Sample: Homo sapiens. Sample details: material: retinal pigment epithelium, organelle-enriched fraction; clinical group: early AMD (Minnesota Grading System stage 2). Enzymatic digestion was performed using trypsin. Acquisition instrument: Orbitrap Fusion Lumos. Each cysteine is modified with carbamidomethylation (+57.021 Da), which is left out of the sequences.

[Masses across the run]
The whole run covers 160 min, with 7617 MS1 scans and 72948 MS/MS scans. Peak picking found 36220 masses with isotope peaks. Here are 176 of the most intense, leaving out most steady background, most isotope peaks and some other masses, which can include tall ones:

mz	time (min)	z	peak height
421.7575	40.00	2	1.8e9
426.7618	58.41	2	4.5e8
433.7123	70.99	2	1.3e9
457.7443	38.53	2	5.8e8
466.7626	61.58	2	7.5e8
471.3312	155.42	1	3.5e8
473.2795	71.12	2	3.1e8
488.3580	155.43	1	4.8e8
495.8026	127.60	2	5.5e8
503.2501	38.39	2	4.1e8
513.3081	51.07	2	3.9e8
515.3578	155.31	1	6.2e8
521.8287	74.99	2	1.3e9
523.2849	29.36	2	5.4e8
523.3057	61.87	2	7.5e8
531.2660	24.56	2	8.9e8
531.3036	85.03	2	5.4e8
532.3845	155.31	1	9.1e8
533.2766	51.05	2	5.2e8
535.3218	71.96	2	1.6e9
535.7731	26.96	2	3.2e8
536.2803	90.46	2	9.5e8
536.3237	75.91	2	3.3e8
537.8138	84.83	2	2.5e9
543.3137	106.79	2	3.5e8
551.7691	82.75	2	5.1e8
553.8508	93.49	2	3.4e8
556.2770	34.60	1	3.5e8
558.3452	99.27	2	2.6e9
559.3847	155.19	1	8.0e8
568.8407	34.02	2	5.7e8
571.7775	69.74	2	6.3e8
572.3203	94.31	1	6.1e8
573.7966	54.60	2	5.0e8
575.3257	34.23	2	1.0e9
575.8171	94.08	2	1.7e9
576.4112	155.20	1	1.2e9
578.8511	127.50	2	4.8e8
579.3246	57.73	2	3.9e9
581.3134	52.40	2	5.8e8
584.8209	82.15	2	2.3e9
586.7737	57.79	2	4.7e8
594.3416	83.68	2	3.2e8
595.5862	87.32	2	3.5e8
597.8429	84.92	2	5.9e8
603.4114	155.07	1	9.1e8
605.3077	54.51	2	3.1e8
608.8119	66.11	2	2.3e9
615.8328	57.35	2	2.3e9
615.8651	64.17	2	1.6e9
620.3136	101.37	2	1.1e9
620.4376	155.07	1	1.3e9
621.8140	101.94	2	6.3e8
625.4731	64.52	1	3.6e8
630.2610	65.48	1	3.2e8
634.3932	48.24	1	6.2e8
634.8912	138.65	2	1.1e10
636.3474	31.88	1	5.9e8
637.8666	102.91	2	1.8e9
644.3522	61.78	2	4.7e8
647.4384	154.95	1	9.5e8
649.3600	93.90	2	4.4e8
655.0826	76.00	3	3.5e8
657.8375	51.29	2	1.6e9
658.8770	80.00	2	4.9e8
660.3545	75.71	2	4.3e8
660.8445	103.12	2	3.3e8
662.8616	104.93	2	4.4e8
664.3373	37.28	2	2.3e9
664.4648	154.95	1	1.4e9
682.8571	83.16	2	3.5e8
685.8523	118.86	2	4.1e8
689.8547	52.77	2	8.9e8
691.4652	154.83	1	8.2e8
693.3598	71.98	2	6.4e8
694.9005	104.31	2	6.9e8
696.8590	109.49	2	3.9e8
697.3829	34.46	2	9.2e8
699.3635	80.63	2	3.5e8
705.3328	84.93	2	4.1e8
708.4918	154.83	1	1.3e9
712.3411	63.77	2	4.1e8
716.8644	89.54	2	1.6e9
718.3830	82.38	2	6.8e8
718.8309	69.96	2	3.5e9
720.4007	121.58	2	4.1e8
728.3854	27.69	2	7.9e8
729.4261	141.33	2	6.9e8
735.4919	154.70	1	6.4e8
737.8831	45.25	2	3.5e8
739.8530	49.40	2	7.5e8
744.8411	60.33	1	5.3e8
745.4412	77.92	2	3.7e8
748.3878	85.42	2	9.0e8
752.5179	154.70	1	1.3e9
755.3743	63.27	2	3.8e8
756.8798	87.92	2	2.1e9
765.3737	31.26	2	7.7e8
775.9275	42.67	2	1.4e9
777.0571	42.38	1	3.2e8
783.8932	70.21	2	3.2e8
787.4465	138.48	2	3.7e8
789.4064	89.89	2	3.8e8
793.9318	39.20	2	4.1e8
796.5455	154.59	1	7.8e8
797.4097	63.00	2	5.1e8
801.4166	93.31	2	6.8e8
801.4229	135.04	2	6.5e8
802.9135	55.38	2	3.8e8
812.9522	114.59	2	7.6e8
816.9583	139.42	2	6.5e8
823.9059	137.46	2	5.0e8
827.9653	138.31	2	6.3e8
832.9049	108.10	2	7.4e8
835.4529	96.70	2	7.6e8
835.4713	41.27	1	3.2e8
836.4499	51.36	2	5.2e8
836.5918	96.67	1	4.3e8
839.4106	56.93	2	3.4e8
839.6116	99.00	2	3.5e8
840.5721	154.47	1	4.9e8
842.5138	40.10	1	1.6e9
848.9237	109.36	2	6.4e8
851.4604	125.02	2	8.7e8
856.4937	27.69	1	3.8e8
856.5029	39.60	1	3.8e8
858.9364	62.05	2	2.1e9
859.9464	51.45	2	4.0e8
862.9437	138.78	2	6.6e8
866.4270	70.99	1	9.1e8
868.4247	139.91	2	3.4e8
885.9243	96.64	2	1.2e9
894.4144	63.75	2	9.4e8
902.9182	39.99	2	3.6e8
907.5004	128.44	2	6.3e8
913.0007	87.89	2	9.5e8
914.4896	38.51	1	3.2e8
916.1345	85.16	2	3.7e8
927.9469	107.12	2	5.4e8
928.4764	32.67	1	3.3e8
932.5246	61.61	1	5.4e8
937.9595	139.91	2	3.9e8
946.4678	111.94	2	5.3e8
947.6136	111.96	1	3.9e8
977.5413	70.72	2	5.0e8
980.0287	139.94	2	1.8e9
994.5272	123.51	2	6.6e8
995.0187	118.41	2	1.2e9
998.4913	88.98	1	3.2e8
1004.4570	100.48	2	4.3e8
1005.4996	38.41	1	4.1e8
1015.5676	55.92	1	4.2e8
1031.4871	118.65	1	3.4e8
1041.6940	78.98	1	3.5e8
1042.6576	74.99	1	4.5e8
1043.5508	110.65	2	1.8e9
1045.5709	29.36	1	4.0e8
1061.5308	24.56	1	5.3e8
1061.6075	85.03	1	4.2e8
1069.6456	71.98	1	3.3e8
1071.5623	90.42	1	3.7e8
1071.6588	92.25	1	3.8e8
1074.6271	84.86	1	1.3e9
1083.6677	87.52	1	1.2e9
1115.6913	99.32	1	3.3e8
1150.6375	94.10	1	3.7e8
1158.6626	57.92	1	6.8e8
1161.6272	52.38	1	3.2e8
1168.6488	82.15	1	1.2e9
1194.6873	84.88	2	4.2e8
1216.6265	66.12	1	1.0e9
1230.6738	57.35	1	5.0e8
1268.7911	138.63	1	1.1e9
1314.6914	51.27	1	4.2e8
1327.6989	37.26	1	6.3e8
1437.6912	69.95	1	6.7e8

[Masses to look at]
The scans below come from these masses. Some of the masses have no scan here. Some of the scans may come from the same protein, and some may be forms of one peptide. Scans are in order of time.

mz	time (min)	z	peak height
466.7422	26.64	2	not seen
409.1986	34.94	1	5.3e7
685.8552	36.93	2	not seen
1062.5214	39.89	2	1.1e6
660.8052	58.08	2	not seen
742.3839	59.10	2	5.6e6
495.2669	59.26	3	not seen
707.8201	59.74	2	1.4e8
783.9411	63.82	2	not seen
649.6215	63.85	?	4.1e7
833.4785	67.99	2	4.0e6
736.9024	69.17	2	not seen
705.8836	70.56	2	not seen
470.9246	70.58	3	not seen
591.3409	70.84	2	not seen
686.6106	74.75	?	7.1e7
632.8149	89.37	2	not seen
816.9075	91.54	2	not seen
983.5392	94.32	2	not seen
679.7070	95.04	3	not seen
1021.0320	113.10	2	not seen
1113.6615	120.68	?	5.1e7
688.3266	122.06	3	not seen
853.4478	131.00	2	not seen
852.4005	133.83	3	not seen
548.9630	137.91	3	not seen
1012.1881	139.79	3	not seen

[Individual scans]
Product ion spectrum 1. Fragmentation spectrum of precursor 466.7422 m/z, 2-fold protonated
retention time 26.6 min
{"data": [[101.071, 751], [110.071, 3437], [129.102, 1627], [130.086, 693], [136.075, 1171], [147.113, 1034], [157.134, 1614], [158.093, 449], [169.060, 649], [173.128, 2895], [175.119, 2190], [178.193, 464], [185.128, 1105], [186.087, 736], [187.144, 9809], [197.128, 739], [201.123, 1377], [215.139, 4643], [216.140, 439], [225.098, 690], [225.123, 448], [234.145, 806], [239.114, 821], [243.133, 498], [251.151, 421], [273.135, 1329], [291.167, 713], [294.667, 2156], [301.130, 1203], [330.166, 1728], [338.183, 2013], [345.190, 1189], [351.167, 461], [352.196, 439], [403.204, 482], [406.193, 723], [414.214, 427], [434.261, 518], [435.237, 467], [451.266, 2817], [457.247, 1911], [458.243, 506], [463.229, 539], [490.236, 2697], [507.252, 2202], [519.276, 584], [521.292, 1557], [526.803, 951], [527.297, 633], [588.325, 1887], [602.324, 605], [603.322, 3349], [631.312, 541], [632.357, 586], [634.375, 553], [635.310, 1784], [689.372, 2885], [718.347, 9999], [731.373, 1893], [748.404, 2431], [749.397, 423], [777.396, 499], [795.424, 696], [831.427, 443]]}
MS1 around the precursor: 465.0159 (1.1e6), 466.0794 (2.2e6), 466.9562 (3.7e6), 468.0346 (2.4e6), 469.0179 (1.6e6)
First choice: TLDISNNR
Est. probability: 0.99
Runners-up: none close
Protein: Oligodendrocyte-myelin glycoprotein (OMG, P23515)
Matched peaks:
  158.09 y1-NH3
  175.12 y1
  187.14 a2
  197.13 b2-H2O
  215.14 b2
  216.14 b2 isotope
  330.17 b3
  351.17 y6-NH3^2
  403.20 y3
  490.24 y4
  603.32 y5
  718.35 y6
  831.43 y7

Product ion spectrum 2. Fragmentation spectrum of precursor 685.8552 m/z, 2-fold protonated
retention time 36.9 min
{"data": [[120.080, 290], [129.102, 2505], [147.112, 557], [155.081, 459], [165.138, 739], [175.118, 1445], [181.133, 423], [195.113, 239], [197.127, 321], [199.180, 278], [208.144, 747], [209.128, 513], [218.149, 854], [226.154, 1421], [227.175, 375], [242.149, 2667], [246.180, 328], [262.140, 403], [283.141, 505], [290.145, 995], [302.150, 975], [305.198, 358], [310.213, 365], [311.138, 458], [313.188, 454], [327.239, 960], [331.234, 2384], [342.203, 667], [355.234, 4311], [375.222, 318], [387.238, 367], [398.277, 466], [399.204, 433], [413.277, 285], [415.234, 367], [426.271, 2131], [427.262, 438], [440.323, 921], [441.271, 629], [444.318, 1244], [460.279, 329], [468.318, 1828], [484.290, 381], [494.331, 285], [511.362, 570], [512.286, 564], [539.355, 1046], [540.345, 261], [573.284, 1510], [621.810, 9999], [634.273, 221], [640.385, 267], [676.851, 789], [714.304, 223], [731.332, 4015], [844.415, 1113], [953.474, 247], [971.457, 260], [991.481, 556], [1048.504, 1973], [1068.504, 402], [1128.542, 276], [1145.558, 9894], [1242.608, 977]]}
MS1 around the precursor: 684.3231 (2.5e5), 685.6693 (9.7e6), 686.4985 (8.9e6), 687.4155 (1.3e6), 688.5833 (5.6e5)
First choice: KPPGFLPTNEDR
Est. probability: 0.99
Runners-up: none close
Protein: Sodium/iodide cotransporter (SLC5A5, Q92911)
Matched peaks:
  120.08 imm F
  155.08 internal PG
  175.12 y1
  195.11 internal PP
  208.14 b2-H2O
  209.13 b2-NH3
  226.15 b2
  290.15 y2
  302.15 internal PGF
  305.20 b3-H2O
  399.20 internal PPGF
  415.23 internal PGFL
  512.29 internal PPGFL
  573.28 y10^2
  621.81 y11^2
  634.27 y5
  640.39 b6
  676.85 precursor-H2O^2
  714.30 y6-NH3
  731.33 y6
  844.42 y7
  991.48 y8
  1048.50 y9
  1145.56 y10
  1242.61 y11

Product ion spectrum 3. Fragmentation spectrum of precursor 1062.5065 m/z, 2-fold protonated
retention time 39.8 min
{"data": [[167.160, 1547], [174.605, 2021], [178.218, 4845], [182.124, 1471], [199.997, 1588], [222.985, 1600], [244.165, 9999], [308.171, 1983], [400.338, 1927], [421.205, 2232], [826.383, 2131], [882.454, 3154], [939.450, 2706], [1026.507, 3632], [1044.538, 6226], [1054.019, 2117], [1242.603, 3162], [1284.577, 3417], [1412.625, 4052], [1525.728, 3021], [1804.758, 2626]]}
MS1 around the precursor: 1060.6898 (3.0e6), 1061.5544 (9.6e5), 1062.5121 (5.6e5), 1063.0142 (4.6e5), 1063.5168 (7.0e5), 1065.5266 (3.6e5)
First choice: LYQGHLQEESGPPPESMPK
Est. probability: 0.90
Runners-up: none close
Protein: Small ribosomal subunit protein mS40 (MRPS18B, Q9Y676)
Matched peaks:
  244.17 y2
  308.17 internal GHL
  421.21 internal PPPE
  882.45 y8
  939.45 y9
  1026.51 y10
  1284.58 y12
  1412.63 y13
  1525.73 y14

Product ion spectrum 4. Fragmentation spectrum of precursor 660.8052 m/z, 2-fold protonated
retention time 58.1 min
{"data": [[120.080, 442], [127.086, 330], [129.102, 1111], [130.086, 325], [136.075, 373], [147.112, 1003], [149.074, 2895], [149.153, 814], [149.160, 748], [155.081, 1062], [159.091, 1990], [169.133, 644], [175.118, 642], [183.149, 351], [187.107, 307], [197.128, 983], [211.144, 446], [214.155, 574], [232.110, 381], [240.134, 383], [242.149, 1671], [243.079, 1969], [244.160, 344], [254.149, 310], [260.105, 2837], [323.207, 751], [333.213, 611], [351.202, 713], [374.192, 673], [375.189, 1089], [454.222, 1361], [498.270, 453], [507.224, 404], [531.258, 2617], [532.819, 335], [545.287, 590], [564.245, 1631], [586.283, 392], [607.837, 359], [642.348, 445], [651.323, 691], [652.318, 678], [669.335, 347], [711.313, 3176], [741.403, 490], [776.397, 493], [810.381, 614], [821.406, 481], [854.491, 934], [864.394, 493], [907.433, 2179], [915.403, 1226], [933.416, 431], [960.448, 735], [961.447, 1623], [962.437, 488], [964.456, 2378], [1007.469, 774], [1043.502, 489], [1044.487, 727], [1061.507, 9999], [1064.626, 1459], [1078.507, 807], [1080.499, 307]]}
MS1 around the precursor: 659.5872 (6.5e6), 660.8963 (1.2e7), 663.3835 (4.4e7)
First choice: MQPGPVFGNMDK
Est. probability: 0.99
Runners-up: none close
Protein: VIP36-like protein (LMAN2L, Q9H0V9)
Matched peaks:
  120.08 imm F
  127.09 internal PG-CO
  129.10 y1-H2O
  130.09 y1-NH3
  147.11 y1
  155.08 internal PG
  169.13 internal PV-CO
  197.13 internal PV
  232.11 a2
  243.08 b2-NH3
  254.15 internal GPV
  260.11 b2
  351.20 internal PGPV
  454.22 y8^2
  498.27 internal PGPVF
  507.22 y4
  531.26 y10^2
  564.25 y5
  586.28 y11-H2O^2
  711.31 y6
  810.38 y7
  907.43 y8
  964.46 y9
  1043.50 y10-H2O
  1044.49 y10-NH3
  1061.51 y10

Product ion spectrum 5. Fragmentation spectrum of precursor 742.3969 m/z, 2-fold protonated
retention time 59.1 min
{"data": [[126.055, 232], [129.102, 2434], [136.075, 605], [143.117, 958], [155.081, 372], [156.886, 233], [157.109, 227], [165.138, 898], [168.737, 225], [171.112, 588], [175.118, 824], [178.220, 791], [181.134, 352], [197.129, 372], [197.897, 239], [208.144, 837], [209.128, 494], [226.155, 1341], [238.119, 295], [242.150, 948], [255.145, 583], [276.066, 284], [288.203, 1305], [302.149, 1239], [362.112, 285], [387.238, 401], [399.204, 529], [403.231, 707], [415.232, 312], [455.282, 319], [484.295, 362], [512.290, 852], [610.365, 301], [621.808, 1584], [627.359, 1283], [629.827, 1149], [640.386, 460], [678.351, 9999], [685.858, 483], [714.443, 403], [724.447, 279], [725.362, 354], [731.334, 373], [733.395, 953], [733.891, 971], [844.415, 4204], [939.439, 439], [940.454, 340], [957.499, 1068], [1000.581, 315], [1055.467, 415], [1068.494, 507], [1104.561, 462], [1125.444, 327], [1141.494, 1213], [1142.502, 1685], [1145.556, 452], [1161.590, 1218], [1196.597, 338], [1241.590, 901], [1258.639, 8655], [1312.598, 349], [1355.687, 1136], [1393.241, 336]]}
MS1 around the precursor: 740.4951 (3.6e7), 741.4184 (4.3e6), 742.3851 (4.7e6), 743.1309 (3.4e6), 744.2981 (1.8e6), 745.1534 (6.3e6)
Relative to scan 2, this peptide measures about 113.08 Da heavier. Recurring here: scan 2's b2 and b6. Shifted by that mass: scan 2's y1 to 288.20 (y2 here), y2 to 403.23 (y3 here), y6 to 844.42 (y7 here), y7 to 957.50 (y8 here), y8 to 1104.56 (y9 here).
First choice: KPPGFLPTNEDRL
Est. probability: 0.99
Runners-up: none close
Protein: Sodium/iodide cotransporter (SLC5A5, Q92911)
Matched peaks:
  155.08 internal PG
  208.14 b2-H2O
  209.13 b2-NH3
  226.16 b2
  288.20 y2
  302.15 internal PGF
  399.20 internal PPGF
  403.23 y3
  415.23 internal PGFL
  512.29 internal PPGFL
  629.83 y11^2
  640.39 b6
  678.35 y12^2
  733.40 precursor-H2O^2
  733.89 precursor-NH3^2
  844.42 y7
  957.50 y8
  1104.56 y9
  1161.59 y10
  1196.60 b11
  1258.64 y11
  1355.69 y12

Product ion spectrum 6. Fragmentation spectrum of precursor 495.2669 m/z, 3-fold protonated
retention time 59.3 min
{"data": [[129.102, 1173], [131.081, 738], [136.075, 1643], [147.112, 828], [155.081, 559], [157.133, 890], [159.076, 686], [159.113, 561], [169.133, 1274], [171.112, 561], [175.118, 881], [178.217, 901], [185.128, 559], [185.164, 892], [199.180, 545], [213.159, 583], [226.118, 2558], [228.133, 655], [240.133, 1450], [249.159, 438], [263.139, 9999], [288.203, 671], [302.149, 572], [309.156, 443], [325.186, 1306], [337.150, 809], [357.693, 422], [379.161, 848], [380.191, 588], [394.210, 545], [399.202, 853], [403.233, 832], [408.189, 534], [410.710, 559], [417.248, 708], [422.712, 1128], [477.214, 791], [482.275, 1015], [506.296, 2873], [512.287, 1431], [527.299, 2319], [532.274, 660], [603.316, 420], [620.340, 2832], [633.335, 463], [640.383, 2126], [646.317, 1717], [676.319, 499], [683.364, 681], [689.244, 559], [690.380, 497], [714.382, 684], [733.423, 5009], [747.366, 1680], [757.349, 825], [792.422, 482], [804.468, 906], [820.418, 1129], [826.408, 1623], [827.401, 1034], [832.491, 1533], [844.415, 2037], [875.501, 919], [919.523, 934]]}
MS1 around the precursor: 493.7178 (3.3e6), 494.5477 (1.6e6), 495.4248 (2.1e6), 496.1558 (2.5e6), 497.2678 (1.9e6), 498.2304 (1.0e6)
The same neutral mass as scan 5, in a different charge state and at about the same time. The peaks in common include that scan's b6, y2, y3 and y7.
First choice: KPPGFLPTNEDRL
Est. probability: 0.99
Runners-up: none close
Protein: Sodium/iodide cotransporter (SLC5A5, Q92911)
Matched peaks:
  288.20 y2
  302.15 internal PGF
  399.20 internal PPGF
  403.23 y3
  422.71 y7^2
  512.29 internal PPGFL
  527.30 b5
  532.27 y4
  640.38 b6
  646.32 y5
  747.37 y6
  826.41 y7-H2O
  844.42 y7

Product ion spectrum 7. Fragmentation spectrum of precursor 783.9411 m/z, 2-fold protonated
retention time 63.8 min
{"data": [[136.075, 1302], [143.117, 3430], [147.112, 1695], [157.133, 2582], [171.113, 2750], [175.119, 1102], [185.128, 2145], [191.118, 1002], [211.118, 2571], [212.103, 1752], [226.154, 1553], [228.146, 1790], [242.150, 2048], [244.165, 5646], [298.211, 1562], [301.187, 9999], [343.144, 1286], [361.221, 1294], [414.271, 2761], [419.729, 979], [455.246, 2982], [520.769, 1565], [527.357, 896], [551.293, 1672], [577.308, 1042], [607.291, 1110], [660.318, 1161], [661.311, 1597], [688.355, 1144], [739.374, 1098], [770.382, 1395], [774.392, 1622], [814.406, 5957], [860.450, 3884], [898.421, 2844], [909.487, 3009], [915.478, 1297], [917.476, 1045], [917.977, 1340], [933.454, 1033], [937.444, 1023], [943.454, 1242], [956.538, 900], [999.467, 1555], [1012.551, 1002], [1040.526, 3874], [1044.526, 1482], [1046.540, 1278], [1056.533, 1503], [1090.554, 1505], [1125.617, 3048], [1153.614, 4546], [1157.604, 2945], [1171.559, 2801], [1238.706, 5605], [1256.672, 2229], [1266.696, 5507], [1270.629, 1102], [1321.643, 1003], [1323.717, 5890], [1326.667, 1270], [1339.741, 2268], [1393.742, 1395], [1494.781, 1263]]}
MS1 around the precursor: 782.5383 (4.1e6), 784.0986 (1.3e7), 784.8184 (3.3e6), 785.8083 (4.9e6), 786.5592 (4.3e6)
First choice: ARPTGGAGAVAMLIGPK
Est. probability: 0.99
Runners-up: none close
Protein: Hydroxymethylglutaryl-CoA synthase, mitochondrial (HMGCS2, P54868)
Matched peaks:
  143.12 internal AV-CO
  147.11 y1
  171.11 internal AV
  211.12 b2-NH3
  226.15 y2-H2O
  228.15 b2
  242.15 internal AVA
  244.17 y2
  301.19 y3
  414.27 y4
  419.73 b10^2
  455.25 b11^2
  520.77 b12^2
  527.36 y5
  577.31 b13^2
  739.37 b9
  909.49 b11
  1040.53 b12
  1125.62 a13
  1153.61 b13
  1238.71 a14
  1266.70 b14
  1323.72 b15
  1339.74 y15

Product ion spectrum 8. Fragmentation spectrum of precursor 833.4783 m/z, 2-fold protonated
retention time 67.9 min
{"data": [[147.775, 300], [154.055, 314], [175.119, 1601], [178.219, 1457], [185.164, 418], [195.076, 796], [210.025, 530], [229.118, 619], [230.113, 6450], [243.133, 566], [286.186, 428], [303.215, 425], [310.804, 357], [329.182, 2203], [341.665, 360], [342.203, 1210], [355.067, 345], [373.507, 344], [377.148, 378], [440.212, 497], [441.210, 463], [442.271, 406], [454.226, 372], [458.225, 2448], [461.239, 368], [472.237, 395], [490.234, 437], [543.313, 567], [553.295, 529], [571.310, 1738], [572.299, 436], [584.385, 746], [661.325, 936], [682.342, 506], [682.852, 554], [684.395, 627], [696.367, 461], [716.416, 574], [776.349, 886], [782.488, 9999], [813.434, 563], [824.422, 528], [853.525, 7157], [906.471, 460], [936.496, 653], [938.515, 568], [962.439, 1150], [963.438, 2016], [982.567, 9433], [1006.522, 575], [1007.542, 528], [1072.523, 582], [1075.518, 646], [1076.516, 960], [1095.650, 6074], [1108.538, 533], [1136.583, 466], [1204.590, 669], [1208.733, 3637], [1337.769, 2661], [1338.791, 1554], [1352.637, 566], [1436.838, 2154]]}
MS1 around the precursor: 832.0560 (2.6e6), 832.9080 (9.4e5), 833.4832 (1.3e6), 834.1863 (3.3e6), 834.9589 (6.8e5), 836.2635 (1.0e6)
First choice: TQVELLEAPTPALKR
Est. probability: 0.99
Runners-up: none close
Protein: Glycogen [starch] synthase, muscle (GYS1, P13807)
Matched peaks:
  175.12 y1
  229.12 internal VE
  230.11 b2
  243.13 internal EL
  286.19 y2-NH3
  303.22 y2
  329.18 b3
  342.20 internal VEL
  440.21 b4-H2O
  458.23 b4
  543.31 a5
  553.30 b5-H2O
  571.31 b5
  584.39 y5
  684.40 b6
  782.49 y7
  813.43 b7
  853.53 y8
  982.57 y9
  1095.65 y10
  1208.73 y11
  1337.77 y12
  1436.84 y13
Probably mixed in: LVTM[+15.9949]QIWDTAGQER, charge 2, m/z 832.41; its peaks: b4 461.24, y6 661.33, y7 776.35, y9 1075.52

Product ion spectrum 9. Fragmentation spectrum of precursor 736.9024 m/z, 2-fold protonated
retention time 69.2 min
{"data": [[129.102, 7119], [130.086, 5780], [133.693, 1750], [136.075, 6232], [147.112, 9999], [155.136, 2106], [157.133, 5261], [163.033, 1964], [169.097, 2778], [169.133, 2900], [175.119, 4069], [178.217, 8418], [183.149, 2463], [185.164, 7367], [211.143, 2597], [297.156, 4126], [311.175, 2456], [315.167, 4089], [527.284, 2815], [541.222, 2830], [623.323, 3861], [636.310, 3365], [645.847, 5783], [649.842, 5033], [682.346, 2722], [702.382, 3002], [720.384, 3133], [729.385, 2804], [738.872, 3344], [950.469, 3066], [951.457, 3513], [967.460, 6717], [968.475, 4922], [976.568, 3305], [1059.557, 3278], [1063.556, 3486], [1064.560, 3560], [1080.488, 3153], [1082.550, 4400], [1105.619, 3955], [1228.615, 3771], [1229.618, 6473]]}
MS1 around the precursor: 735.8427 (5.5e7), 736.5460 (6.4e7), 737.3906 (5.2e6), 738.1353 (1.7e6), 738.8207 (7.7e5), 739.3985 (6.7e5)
First choice: unknown

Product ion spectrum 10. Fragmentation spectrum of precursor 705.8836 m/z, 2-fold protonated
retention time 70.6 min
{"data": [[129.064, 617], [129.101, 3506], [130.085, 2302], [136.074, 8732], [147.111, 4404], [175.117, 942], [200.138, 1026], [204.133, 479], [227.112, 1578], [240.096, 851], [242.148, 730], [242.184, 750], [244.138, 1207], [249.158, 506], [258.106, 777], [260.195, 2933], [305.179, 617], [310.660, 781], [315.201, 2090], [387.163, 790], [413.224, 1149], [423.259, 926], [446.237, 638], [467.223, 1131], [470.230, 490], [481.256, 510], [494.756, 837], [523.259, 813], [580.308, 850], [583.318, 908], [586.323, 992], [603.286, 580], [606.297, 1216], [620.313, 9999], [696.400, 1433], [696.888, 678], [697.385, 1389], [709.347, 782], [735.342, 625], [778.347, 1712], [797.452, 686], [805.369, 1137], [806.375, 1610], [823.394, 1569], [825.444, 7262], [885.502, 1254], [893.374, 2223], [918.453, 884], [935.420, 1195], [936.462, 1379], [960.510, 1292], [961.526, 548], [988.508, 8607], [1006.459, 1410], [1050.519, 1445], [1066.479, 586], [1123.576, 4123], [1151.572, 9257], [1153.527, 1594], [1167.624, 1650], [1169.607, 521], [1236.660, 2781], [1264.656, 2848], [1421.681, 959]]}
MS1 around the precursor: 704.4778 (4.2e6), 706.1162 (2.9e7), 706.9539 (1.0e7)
First choice: SRPELLEYYIK
Est. probability: 0.99
Runners-up: none close
Protein: E3 ubiquitin/ISG15 ligase TRIM25 (TRIM25, Q14258)
Matched peaks:
  129.10 y1-H2O
  130.09 y1-NH3
  136.07 imm Y
  147.11 y1
  227.11 b2-NH3
  242.18 y2-H2O
  244.14 b2
  260.20 y2
  413.22 b7^2
  423.26 y3
  470.23 b4
  494.76 b8^2
  583.32 b5
  586.32 y4
  696.40 b6
  696.89 precursor-H2O^2
  797.45 a7
  825.44 b7
  960.51 a8
  988.51 b8
  1123.58 a9
  1151.57 b9
  1167.62 y9
  1236.66 a10
  1264.66 b10
Probably mixed in: SELHIENLNMEADPGQYR, charge 3, m/z 706.00; its peaks: y1 175.12, b4 467.22, y4 523.26, b5 580.31, y5 620.31, b6 709.35, y6 735.34, y7 806.38, b7 823.39, y8 935.42, b9 1050.52

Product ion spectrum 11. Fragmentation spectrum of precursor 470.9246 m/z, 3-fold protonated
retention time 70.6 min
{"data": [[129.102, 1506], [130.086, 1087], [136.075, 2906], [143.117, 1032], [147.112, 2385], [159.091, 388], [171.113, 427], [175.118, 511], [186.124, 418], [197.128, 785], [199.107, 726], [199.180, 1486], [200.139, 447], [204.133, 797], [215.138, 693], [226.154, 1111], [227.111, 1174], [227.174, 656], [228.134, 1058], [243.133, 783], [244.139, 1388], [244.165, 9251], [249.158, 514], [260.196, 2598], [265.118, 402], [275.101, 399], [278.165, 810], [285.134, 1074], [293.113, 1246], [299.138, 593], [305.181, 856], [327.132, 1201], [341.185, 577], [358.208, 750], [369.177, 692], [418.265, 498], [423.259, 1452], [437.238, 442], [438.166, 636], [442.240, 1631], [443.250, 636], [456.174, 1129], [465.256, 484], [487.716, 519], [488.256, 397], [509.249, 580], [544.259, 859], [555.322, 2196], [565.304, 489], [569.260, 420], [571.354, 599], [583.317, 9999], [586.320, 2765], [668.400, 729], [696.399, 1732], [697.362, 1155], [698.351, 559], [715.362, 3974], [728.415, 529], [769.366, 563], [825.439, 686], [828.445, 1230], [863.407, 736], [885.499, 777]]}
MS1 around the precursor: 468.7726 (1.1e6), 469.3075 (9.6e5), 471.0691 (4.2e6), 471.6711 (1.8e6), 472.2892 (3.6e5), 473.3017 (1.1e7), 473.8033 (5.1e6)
Same neutral mass as scan 10, in a different charge state and at about the same time. Recurring here: scan 10's b2, b5, b6, b7, y1, y2, y3 and y4.
First choice: SRPELLEYYIK
Est. probability: 0.99
Runners-up: none close
Protein: E3 ubiquitin/ISG15 ligase TRIM25 (TRIM25, Q14258)
Matched peaks:
  129.10 y1-H2O
  130.09 y1-NH3
  136.08 imm Y
  147.11 y1
  199.18 internal LL-CO
  215.14 internal EL-CO
  227.11 b2-NH3
  227.17 internal LL
  243.13 internal EL
  244.14 b2
  260.20 y2
  265.12 internal EY-CO
  275.10 internal EY-H2O
  293.11 internal EY
  299.14 internal YY-CO
  327.13 internal YY
  423.26 y3
  438.17 internal EYY-H2O
  456.17 internal EYY
  555.32 a5
  565.30 b5-H2O
  569.26 internal LEYY
  583.32 b5
  586.32 y4
  696.40 b6
  715.36 y5
  825.44 b7
  828.45 y6

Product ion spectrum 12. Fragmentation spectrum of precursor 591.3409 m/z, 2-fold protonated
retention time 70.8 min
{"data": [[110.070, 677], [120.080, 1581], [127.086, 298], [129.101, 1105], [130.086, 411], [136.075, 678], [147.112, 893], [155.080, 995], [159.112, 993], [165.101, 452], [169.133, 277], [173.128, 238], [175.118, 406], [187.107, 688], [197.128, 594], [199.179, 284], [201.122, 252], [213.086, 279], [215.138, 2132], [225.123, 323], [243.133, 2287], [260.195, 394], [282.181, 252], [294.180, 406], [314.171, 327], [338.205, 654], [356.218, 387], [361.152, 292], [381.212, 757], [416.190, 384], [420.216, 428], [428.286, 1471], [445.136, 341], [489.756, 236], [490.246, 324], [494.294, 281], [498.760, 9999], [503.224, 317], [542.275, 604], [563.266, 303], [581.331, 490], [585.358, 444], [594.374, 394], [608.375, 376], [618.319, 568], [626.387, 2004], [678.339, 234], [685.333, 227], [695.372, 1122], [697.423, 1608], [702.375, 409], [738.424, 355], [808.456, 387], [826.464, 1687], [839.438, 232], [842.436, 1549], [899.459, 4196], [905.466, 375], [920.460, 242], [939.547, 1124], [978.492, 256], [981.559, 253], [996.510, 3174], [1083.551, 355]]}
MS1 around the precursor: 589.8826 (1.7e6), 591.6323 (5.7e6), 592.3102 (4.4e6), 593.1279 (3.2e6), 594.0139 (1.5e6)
First choice: ELLEAPTPALK
Est. probability: 0.99
Runners-up: none close
Protein: Glycogen [starch] synthase, muscle (GYS1, P13807)
Matched peaks:
  129.10 y1-H2O
  130.09 y1-NH3
  147.11 y1
  215.14 a2
  225.12 b2-H2O
  243.13 b2
  260.20 y2
  282.18 internal PAL
  314.17 internal LEA
  338.21 b3-H2O
  356.22 b3
  428.29 y4
  608.38 y6-H2O
  626.39 y6
  697.42 y7
  808.46 y8-H2O
  826.46 y8
  939.55 y9

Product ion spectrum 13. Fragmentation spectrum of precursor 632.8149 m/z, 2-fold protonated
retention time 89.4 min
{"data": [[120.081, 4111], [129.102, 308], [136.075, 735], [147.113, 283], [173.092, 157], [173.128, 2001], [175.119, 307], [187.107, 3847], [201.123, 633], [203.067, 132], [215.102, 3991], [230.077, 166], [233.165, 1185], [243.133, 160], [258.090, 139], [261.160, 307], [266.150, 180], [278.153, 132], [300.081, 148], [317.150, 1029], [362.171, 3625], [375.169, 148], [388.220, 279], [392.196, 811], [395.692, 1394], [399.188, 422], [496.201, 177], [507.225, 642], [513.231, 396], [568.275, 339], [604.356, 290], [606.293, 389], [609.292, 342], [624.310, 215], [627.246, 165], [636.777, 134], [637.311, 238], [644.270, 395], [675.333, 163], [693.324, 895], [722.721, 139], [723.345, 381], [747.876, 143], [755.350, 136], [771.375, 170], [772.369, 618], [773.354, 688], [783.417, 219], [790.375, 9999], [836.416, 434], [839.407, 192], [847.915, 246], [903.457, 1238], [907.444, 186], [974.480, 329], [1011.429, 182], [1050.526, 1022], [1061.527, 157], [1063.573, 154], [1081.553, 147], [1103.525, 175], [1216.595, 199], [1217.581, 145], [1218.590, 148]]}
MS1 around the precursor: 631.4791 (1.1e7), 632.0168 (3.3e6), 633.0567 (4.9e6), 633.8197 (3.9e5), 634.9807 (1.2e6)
First choice: DVFLPSVDNMK
Est. probability: 0.99
Runners-up: none close
Protein: VIP36-like protein (LMAN2L, Q9H0V9)
Matched peaks:
  120.08 imm F
  129.10 y1-H2O
  147.11 y1
  187.11 a2
  215.10 b2
  230.08 internal DN
  233.17 internal FL-CO
  261.16 internal FL
  278.15 y2
  362.17 b3
  375.17 y3-NH3
  392.20 y3
  395.69 y7^2
  399.19 internal PSVD
  507.23 y4
  513.23 internal PSVDN
  606.29 y5
  644.27 internal PSVDNM
  693.32 y6
  772.37 y7-H2O
  773.35 y7-NH3
  790.38 y7
  903.46 y8
  1050.53 y9

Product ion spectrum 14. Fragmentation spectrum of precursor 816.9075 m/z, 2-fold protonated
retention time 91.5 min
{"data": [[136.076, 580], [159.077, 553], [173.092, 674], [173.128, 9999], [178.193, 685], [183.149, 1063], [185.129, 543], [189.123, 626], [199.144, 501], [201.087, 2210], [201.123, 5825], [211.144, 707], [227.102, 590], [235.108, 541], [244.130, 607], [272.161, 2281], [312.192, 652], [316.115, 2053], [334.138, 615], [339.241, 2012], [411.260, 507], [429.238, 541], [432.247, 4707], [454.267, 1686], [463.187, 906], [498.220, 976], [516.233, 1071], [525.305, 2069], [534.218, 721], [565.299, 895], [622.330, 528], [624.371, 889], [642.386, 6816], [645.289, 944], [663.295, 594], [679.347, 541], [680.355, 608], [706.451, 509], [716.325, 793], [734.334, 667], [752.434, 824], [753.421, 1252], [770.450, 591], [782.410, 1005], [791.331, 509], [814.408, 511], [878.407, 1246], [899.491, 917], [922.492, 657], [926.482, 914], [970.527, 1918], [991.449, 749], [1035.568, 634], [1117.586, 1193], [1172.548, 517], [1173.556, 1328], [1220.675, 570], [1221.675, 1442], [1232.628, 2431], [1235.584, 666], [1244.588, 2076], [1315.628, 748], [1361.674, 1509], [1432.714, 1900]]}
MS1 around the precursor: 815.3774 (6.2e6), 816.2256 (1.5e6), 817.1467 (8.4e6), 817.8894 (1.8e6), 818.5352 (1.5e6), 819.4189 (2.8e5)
First choice: SLAEDFAEQPIKDAV
Est. probability: 0.99
Runners-up: none close
Protein: Hypoxia up-regulated protein 1 (HYOU1, Q9Y4L1)
Matched peaks:
  173.09 internal AE-CO
  173.13 a2
  183.15 internal PI-CO
  185.13 internal LA
  189.12 y2
  201.09 internal AE
  201.12 b2
  211.14 internal PI
  244.13 internal KD
  272.16 b3
  316.12 internal AED
  339.24 internal PIK
  432.25 y4
  454.27 internal PIKD
  463.19 internal AEDF
  498.22 b5-H2O
  516.23 b5
  525.31 internal PIKDA
  624.37 y6-H2O
  642.39 y6
  645.29 b6-H2O
  663.30 b6
  716.33 b7-H2O
  734.33 b7
  752.43 y7-H2O
  753.42 y7-NH3
  770.45 y7
  899.49 y8
  970.53 y9
  991.45 b9
  1117.59 y10
  1232.63 y11
  1361.67 y12
  1432.71 y13

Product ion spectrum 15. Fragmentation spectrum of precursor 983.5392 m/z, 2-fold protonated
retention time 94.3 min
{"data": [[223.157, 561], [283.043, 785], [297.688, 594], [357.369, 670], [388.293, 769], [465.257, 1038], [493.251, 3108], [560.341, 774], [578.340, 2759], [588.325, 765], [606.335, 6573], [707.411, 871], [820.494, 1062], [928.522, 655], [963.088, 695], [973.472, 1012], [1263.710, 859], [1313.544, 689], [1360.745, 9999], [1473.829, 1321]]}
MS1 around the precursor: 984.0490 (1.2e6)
First choice: GAVGAHLPASGLDIFGDLKK
Est. probability: 0.90
Runners-up: none close
Protein: Signal peptidase complex catalytic subunit SEC11C (SEC11C, Q9BY50)
Matched peaks:
  388.29 y3
  465.26 a6
  493.25 b6
  560.34 y5
  578.34 a7
  588.33 b7-H2O
  606.34 b7
  707.41 y6
  820.49 y7
  1263.71 y12
  1360.75 y13
  1473.83 y14

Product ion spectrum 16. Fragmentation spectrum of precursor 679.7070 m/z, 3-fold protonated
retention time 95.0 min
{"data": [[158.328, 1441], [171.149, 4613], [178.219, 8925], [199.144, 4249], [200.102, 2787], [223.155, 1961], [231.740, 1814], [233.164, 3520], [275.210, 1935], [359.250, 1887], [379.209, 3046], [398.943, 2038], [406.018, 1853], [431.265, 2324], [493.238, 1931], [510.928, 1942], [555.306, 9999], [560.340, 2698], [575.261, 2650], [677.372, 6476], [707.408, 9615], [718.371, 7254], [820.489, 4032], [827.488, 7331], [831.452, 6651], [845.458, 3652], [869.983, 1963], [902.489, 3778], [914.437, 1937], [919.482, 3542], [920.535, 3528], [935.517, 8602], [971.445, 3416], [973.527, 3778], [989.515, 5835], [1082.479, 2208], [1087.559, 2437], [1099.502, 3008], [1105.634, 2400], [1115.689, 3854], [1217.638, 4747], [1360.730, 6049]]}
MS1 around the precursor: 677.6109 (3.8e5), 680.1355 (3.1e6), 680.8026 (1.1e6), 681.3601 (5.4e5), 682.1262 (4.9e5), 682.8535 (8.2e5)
Relative to scan 15, this peptide measures about 71.04 Da heavier. Shared peaks include scan 15's y5, y6, y7 and y13. Shifted by that mass: that scan's b7 to 677.37 (b8 here).
First choice: AGAVGAHLPASGLDIFGDLKK
Est. probability: 0.99
Runners-up: none close
Protein: Signal peptidase complex catalytic subunit SEC11C (SEC11C, Q9BY50)
Matched peaks:
  200.10 b3
  275.21 y2
  379.21 internal GAHL
  560.34 y5
  677.37 b8
  707.41 y6
  820.49 y7
  845.46 b10
  869.98 y17^2
  935.52 y8
  989.52 b12
  1105.63 y10
  1217.64 b14
  1360.73 y13

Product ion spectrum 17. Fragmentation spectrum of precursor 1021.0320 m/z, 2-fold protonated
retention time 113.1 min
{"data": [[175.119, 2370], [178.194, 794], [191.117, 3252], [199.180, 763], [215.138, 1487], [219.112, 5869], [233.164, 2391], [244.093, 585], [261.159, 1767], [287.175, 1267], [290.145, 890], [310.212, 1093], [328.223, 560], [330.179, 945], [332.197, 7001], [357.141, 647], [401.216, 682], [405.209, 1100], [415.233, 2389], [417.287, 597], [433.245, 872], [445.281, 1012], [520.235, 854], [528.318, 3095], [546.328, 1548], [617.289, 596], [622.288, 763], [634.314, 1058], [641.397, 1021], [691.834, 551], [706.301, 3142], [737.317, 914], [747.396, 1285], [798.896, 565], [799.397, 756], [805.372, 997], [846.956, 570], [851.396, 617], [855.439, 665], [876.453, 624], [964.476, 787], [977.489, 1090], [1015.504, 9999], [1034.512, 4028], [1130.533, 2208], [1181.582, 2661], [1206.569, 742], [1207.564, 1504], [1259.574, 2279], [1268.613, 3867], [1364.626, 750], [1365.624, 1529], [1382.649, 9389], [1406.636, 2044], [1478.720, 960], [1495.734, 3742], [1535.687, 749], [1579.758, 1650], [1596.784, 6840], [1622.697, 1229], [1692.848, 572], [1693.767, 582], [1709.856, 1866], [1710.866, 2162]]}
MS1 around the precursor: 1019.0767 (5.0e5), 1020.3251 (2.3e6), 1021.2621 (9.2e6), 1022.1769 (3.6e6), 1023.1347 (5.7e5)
First choice: AFIITINSFGTELSKEDR
Est. probability: 0.90
Runners-up: AFIITLNSFGTELSKEDR [0.05]
These differ only by I and L, which have the same mass.
Protein: V-type proton ATPase subunit d 1 (ATP6V0D1, P61421) (or a close relative)
Matched peaks, taking the likeliest candidate:
  175.12 y1
  191.12 a2
  215.14 internal IT
  219.11 b2
  290.15 y2
  310.21 internal IIT-H2O
  328.22 internal IIT
  332.20 b3
  417.29 a4
  445.28 b4
  528.32 b5-H2O
  546.33 b5
  617.29 y5-NH3
  634.31 y5
  641.40 b6-H2O
  691.83 y12^2
  747.40 y6
  798.90 y14^2
  799.40 y14^2 isotope
  855.44 y15^2
  977.49 y8
  1034.51 y9
  1181.58 y10
  1268.61 y11
  1364.63 y12-H2O
  1365.62 y12-NH3
  1382.65 y12
  1478.72 y13-NH3
  1495.73 y13
  1579.76 y14-NH3
  1596.78 y14
  1692.85 y15-NH3
  1709.86 y15
  1710.87 y15 isotope
Probably mixed in: LFSASEFEDPLVGEDTER, charge 2, m/z 1020.97; its peaks: b2 261.16, y3 405.21, y4 520.24, y6 706.30, y7 805.37, y9 1015.50, y10 1130.53, y11 1259.57, y12 1406.64, y13 1535.69

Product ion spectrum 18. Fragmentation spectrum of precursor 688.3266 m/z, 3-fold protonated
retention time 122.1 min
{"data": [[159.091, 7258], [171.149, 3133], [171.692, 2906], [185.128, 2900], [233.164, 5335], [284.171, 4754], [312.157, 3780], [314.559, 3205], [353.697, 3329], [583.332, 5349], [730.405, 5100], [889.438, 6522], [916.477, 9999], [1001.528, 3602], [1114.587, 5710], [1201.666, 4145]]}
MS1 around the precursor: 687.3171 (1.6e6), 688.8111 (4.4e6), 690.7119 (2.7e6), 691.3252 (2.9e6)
First choice: ICEEDNTSVVWFWLHK
Est. probability: 0.90
Runners-up: none close
Protein: Cytochrome c oxidase subunit 5B, mitochondrial (COX5B, P10606)
Matched peaks:
  159.09 imm W
  284.17 y2
  583.33 y4
  730.41 y5
  916.48 y6

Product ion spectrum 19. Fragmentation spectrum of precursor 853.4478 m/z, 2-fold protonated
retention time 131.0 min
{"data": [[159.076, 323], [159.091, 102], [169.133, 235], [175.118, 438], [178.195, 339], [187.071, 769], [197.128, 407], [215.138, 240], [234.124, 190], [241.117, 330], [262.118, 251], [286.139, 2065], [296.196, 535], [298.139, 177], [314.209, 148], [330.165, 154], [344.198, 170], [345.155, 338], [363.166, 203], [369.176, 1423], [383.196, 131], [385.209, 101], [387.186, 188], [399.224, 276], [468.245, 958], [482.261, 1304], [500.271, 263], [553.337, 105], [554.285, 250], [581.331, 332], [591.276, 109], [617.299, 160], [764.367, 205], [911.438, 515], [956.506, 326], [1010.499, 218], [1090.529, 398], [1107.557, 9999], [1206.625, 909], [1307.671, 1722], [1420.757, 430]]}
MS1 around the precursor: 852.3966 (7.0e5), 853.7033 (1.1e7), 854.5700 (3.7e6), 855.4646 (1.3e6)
First choice: DAVITVPVFFNQAER
Est. probability: 0.99
Runners-up: none close
Protein: Hypoxia up-regulated protein 1 (HYOU1, Q9Y4L1)
Matched peaks:
  159.08 a2
  169.13 internal VP-CO
  175.12 y1
  187.07 b2
  197.13 internal VP
  215.14 internal IT
  234.12 internal FN-CO
  262.12 internal FN
  286.14 b3
  296.20 internal VPV
  314.21 internal VIT
  344.20 internal PVF
  399.22 b4
  482.26 b5-H2O
  500.27 b5
  554.29 y9^2
  581.33 b6-H2O
  617.30 y5
  764.37 y6
  911.44 y7
  1010.50 y8
  1090.53 y9-NH3
  1107.56 y9
  1206.63 y10
  1307.67 y11
  1420.76 y12

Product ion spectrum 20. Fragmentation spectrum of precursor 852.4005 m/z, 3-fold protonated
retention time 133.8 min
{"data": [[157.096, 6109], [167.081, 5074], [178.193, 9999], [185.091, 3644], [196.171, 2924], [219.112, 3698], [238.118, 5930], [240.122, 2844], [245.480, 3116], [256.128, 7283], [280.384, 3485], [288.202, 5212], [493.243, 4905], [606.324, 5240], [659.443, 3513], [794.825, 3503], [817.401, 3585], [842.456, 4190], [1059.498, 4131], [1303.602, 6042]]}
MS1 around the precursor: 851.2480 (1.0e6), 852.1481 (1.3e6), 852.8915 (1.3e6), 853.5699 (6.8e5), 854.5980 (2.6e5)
First choice: unidentified

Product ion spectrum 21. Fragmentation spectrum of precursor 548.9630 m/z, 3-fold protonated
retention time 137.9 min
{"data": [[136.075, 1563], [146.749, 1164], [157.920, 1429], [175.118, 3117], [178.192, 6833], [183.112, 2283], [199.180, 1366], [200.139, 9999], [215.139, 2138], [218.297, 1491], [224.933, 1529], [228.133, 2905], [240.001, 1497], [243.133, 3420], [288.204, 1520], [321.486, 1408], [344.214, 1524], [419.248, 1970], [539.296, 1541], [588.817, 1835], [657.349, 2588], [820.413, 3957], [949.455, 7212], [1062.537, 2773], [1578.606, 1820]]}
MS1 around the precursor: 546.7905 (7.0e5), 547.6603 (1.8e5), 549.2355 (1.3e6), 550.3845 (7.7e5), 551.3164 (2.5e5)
First choice: NLLELIEYTHMLR
Est. probability: 0.99
Runners-up: none close
Protein: V-type proton ATPase 116 kDa subunit a 2 (ATP6V0A2, Q9Y487)
Matched peaks:
  136.08 imm Y
  175.12 y1
  200.14 a2
  215.14 internal LE-CO
  228.13 b2
  243.13 internal LE
  288.20 y2
  419.25 y3
  657.35 y5
  820.41 y6
  949.46 y7
  1062.54 y8

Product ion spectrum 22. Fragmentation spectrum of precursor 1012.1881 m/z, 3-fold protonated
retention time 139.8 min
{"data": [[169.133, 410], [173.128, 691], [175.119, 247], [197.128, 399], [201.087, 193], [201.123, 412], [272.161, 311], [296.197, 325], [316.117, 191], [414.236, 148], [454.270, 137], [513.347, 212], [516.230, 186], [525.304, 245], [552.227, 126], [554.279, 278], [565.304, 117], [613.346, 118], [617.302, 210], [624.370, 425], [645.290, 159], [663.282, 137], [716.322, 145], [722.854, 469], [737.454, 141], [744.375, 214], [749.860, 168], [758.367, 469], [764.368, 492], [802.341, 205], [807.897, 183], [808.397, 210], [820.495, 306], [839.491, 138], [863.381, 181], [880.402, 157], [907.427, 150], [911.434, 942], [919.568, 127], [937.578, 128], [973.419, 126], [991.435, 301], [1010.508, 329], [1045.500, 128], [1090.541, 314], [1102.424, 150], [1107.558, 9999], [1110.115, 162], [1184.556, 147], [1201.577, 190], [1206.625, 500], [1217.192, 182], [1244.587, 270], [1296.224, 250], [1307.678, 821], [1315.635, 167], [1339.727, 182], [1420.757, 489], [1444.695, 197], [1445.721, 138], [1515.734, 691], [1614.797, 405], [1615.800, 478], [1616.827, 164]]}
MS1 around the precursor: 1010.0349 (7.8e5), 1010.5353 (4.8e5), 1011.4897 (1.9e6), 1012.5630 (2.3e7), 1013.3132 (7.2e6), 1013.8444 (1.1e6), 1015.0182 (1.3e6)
Compared with scan 19, this peptide measures about 1328.66 Da heavier. Shared peaks include scan 19's y6, y7, y8, y9, y9^2, y10, y11 and y12. Moved by the same mass: that scan's b2 to 1515.73 (b14 here), b3 to 1614.80 (b15 here).
First choice: SLAEDFAEQPIKDAVITVPVFFNQAER
Est. probability: 0.99
Runners-up: none close
Protein: Hypoxia up-regulated protein 1 (HYOU1, Q9Y4L1)
Matched peaks:
  169.13 internal VP-CO
  173.13 a2
  175.12 y1
  197.13 internal VP
  201.09 internal AE
  201.12 b2
  272.16 b3
  296.20 internal VPV
  316.12 internal AED
  414.24 internal KDAV
  516.23 b5
  525.30 internal PIKDA
  554.28 y9^2
  617.30 y5
  624.37 internal PIKDAV
  645.29 b6-H2O
  716.32 b7-H2O
  722.85 b13^2
  749.86 b14-NH3^2
  758.37 b14^2
  764.37 y6
  807.90 b15^2
  808.40 b15^2 isotope
  863.38 b8
  911.43 y7
  973.42 b9-H2O
  991.44 b9
  1010.51 y8
  1090.54 y9-NH3
  1107.56 y9
  1184.56 b11-NH3
  1201.58 b11
  1206.63 y10
  1307.68 y11
  1420.76 y12
  1444.70 b13
  1515.73 b14
  1614.80 b15
  1615.80 b15 isotope

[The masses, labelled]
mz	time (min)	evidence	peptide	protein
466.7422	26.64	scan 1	TLDISNNR	OMG
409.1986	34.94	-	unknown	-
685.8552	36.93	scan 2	KPPGFLPTNEDR	SLC5A5
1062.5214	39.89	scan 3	LYQGHLQEESGPPPESMPK	MRPS18B
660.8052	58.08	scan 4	MQPGPVFGNMDK	LMAN2L
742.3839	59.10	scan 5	KPPGFLPTNEDRL	SLC5A5
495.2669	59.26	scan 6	KPPGFLPTNEDRL	SLC5A5
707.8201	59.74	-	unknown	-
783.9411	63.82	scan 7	ARPTGGAGAVAMLIGPK	HMGCS2
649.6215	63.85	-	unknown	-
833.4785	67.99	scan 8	TQVELLEAPTPALKR	GYS1
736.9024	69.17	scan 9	unknown	-
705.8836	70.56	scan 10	SRPELLEYYIK	TRIM25
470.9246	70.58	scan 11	SRPELLEYYIK	TRIM25
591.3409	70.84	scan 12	ELLEAPTPALK	GYS1
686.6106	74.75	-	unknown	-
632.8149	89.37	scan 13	DVFLPSVDNMK	LMAN2L
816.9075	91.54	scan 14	SLAEDFAEQPIKDAV	HYOU1
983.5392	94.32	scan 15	GAVGAHLPASGLDIFGDLKK	SEC11C
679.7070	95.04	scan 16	AGAVGAHLPASGLDIFGDLKK	SEC11C
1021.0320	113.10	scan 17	AFIITINSFGTELSKEDR	ATP6V0D1 (or a close relative)
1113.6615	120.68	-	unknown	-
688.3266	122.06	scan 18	ICEEDNTSVVWFWLHK	COX5B
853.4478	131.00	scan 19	DAVITVPVFFNQAER	HYOU1
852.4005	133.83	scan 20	unknown	-
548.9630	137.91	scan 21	NLLELIEYTHMLR	ATP6V0A2
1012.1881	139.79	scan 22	SLAEDFAEQPIKDAVITVPVFFNQAER	HYOU1

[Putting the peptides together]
- Scans 2, 5 and 6: 2 peptides of Sodium/iodide cotransporter (SLC5A5, Q92911). These scans cover residues 600-612 of its 643 residues.
- Scans 4 and 13: 2 peptides of VIP36-like protein (LMAN2L, Q9H0V9). These scans cover residues 139-150 and 288-298 of its 348 residues.
- Scans 8 and 12: 2 peptides of Glycogen [starch] synthase, muscle (GYS1, P13807). These scans cover residues 75-89 of its 737 residues.
- Scans 14, 19 and 22: 3 peptides of Hypoxia up-regulated protein 1 (HYOU1, Q9Y4L1). These scans cover residues 159-185 of its 999 residues.
- Scans 15 and 16: 2 peptides of Signal peptidase complex catalytic subunit SEC11C (SEC11C, Q9BY50). These scans cover residues 4-24 of its 192 residues.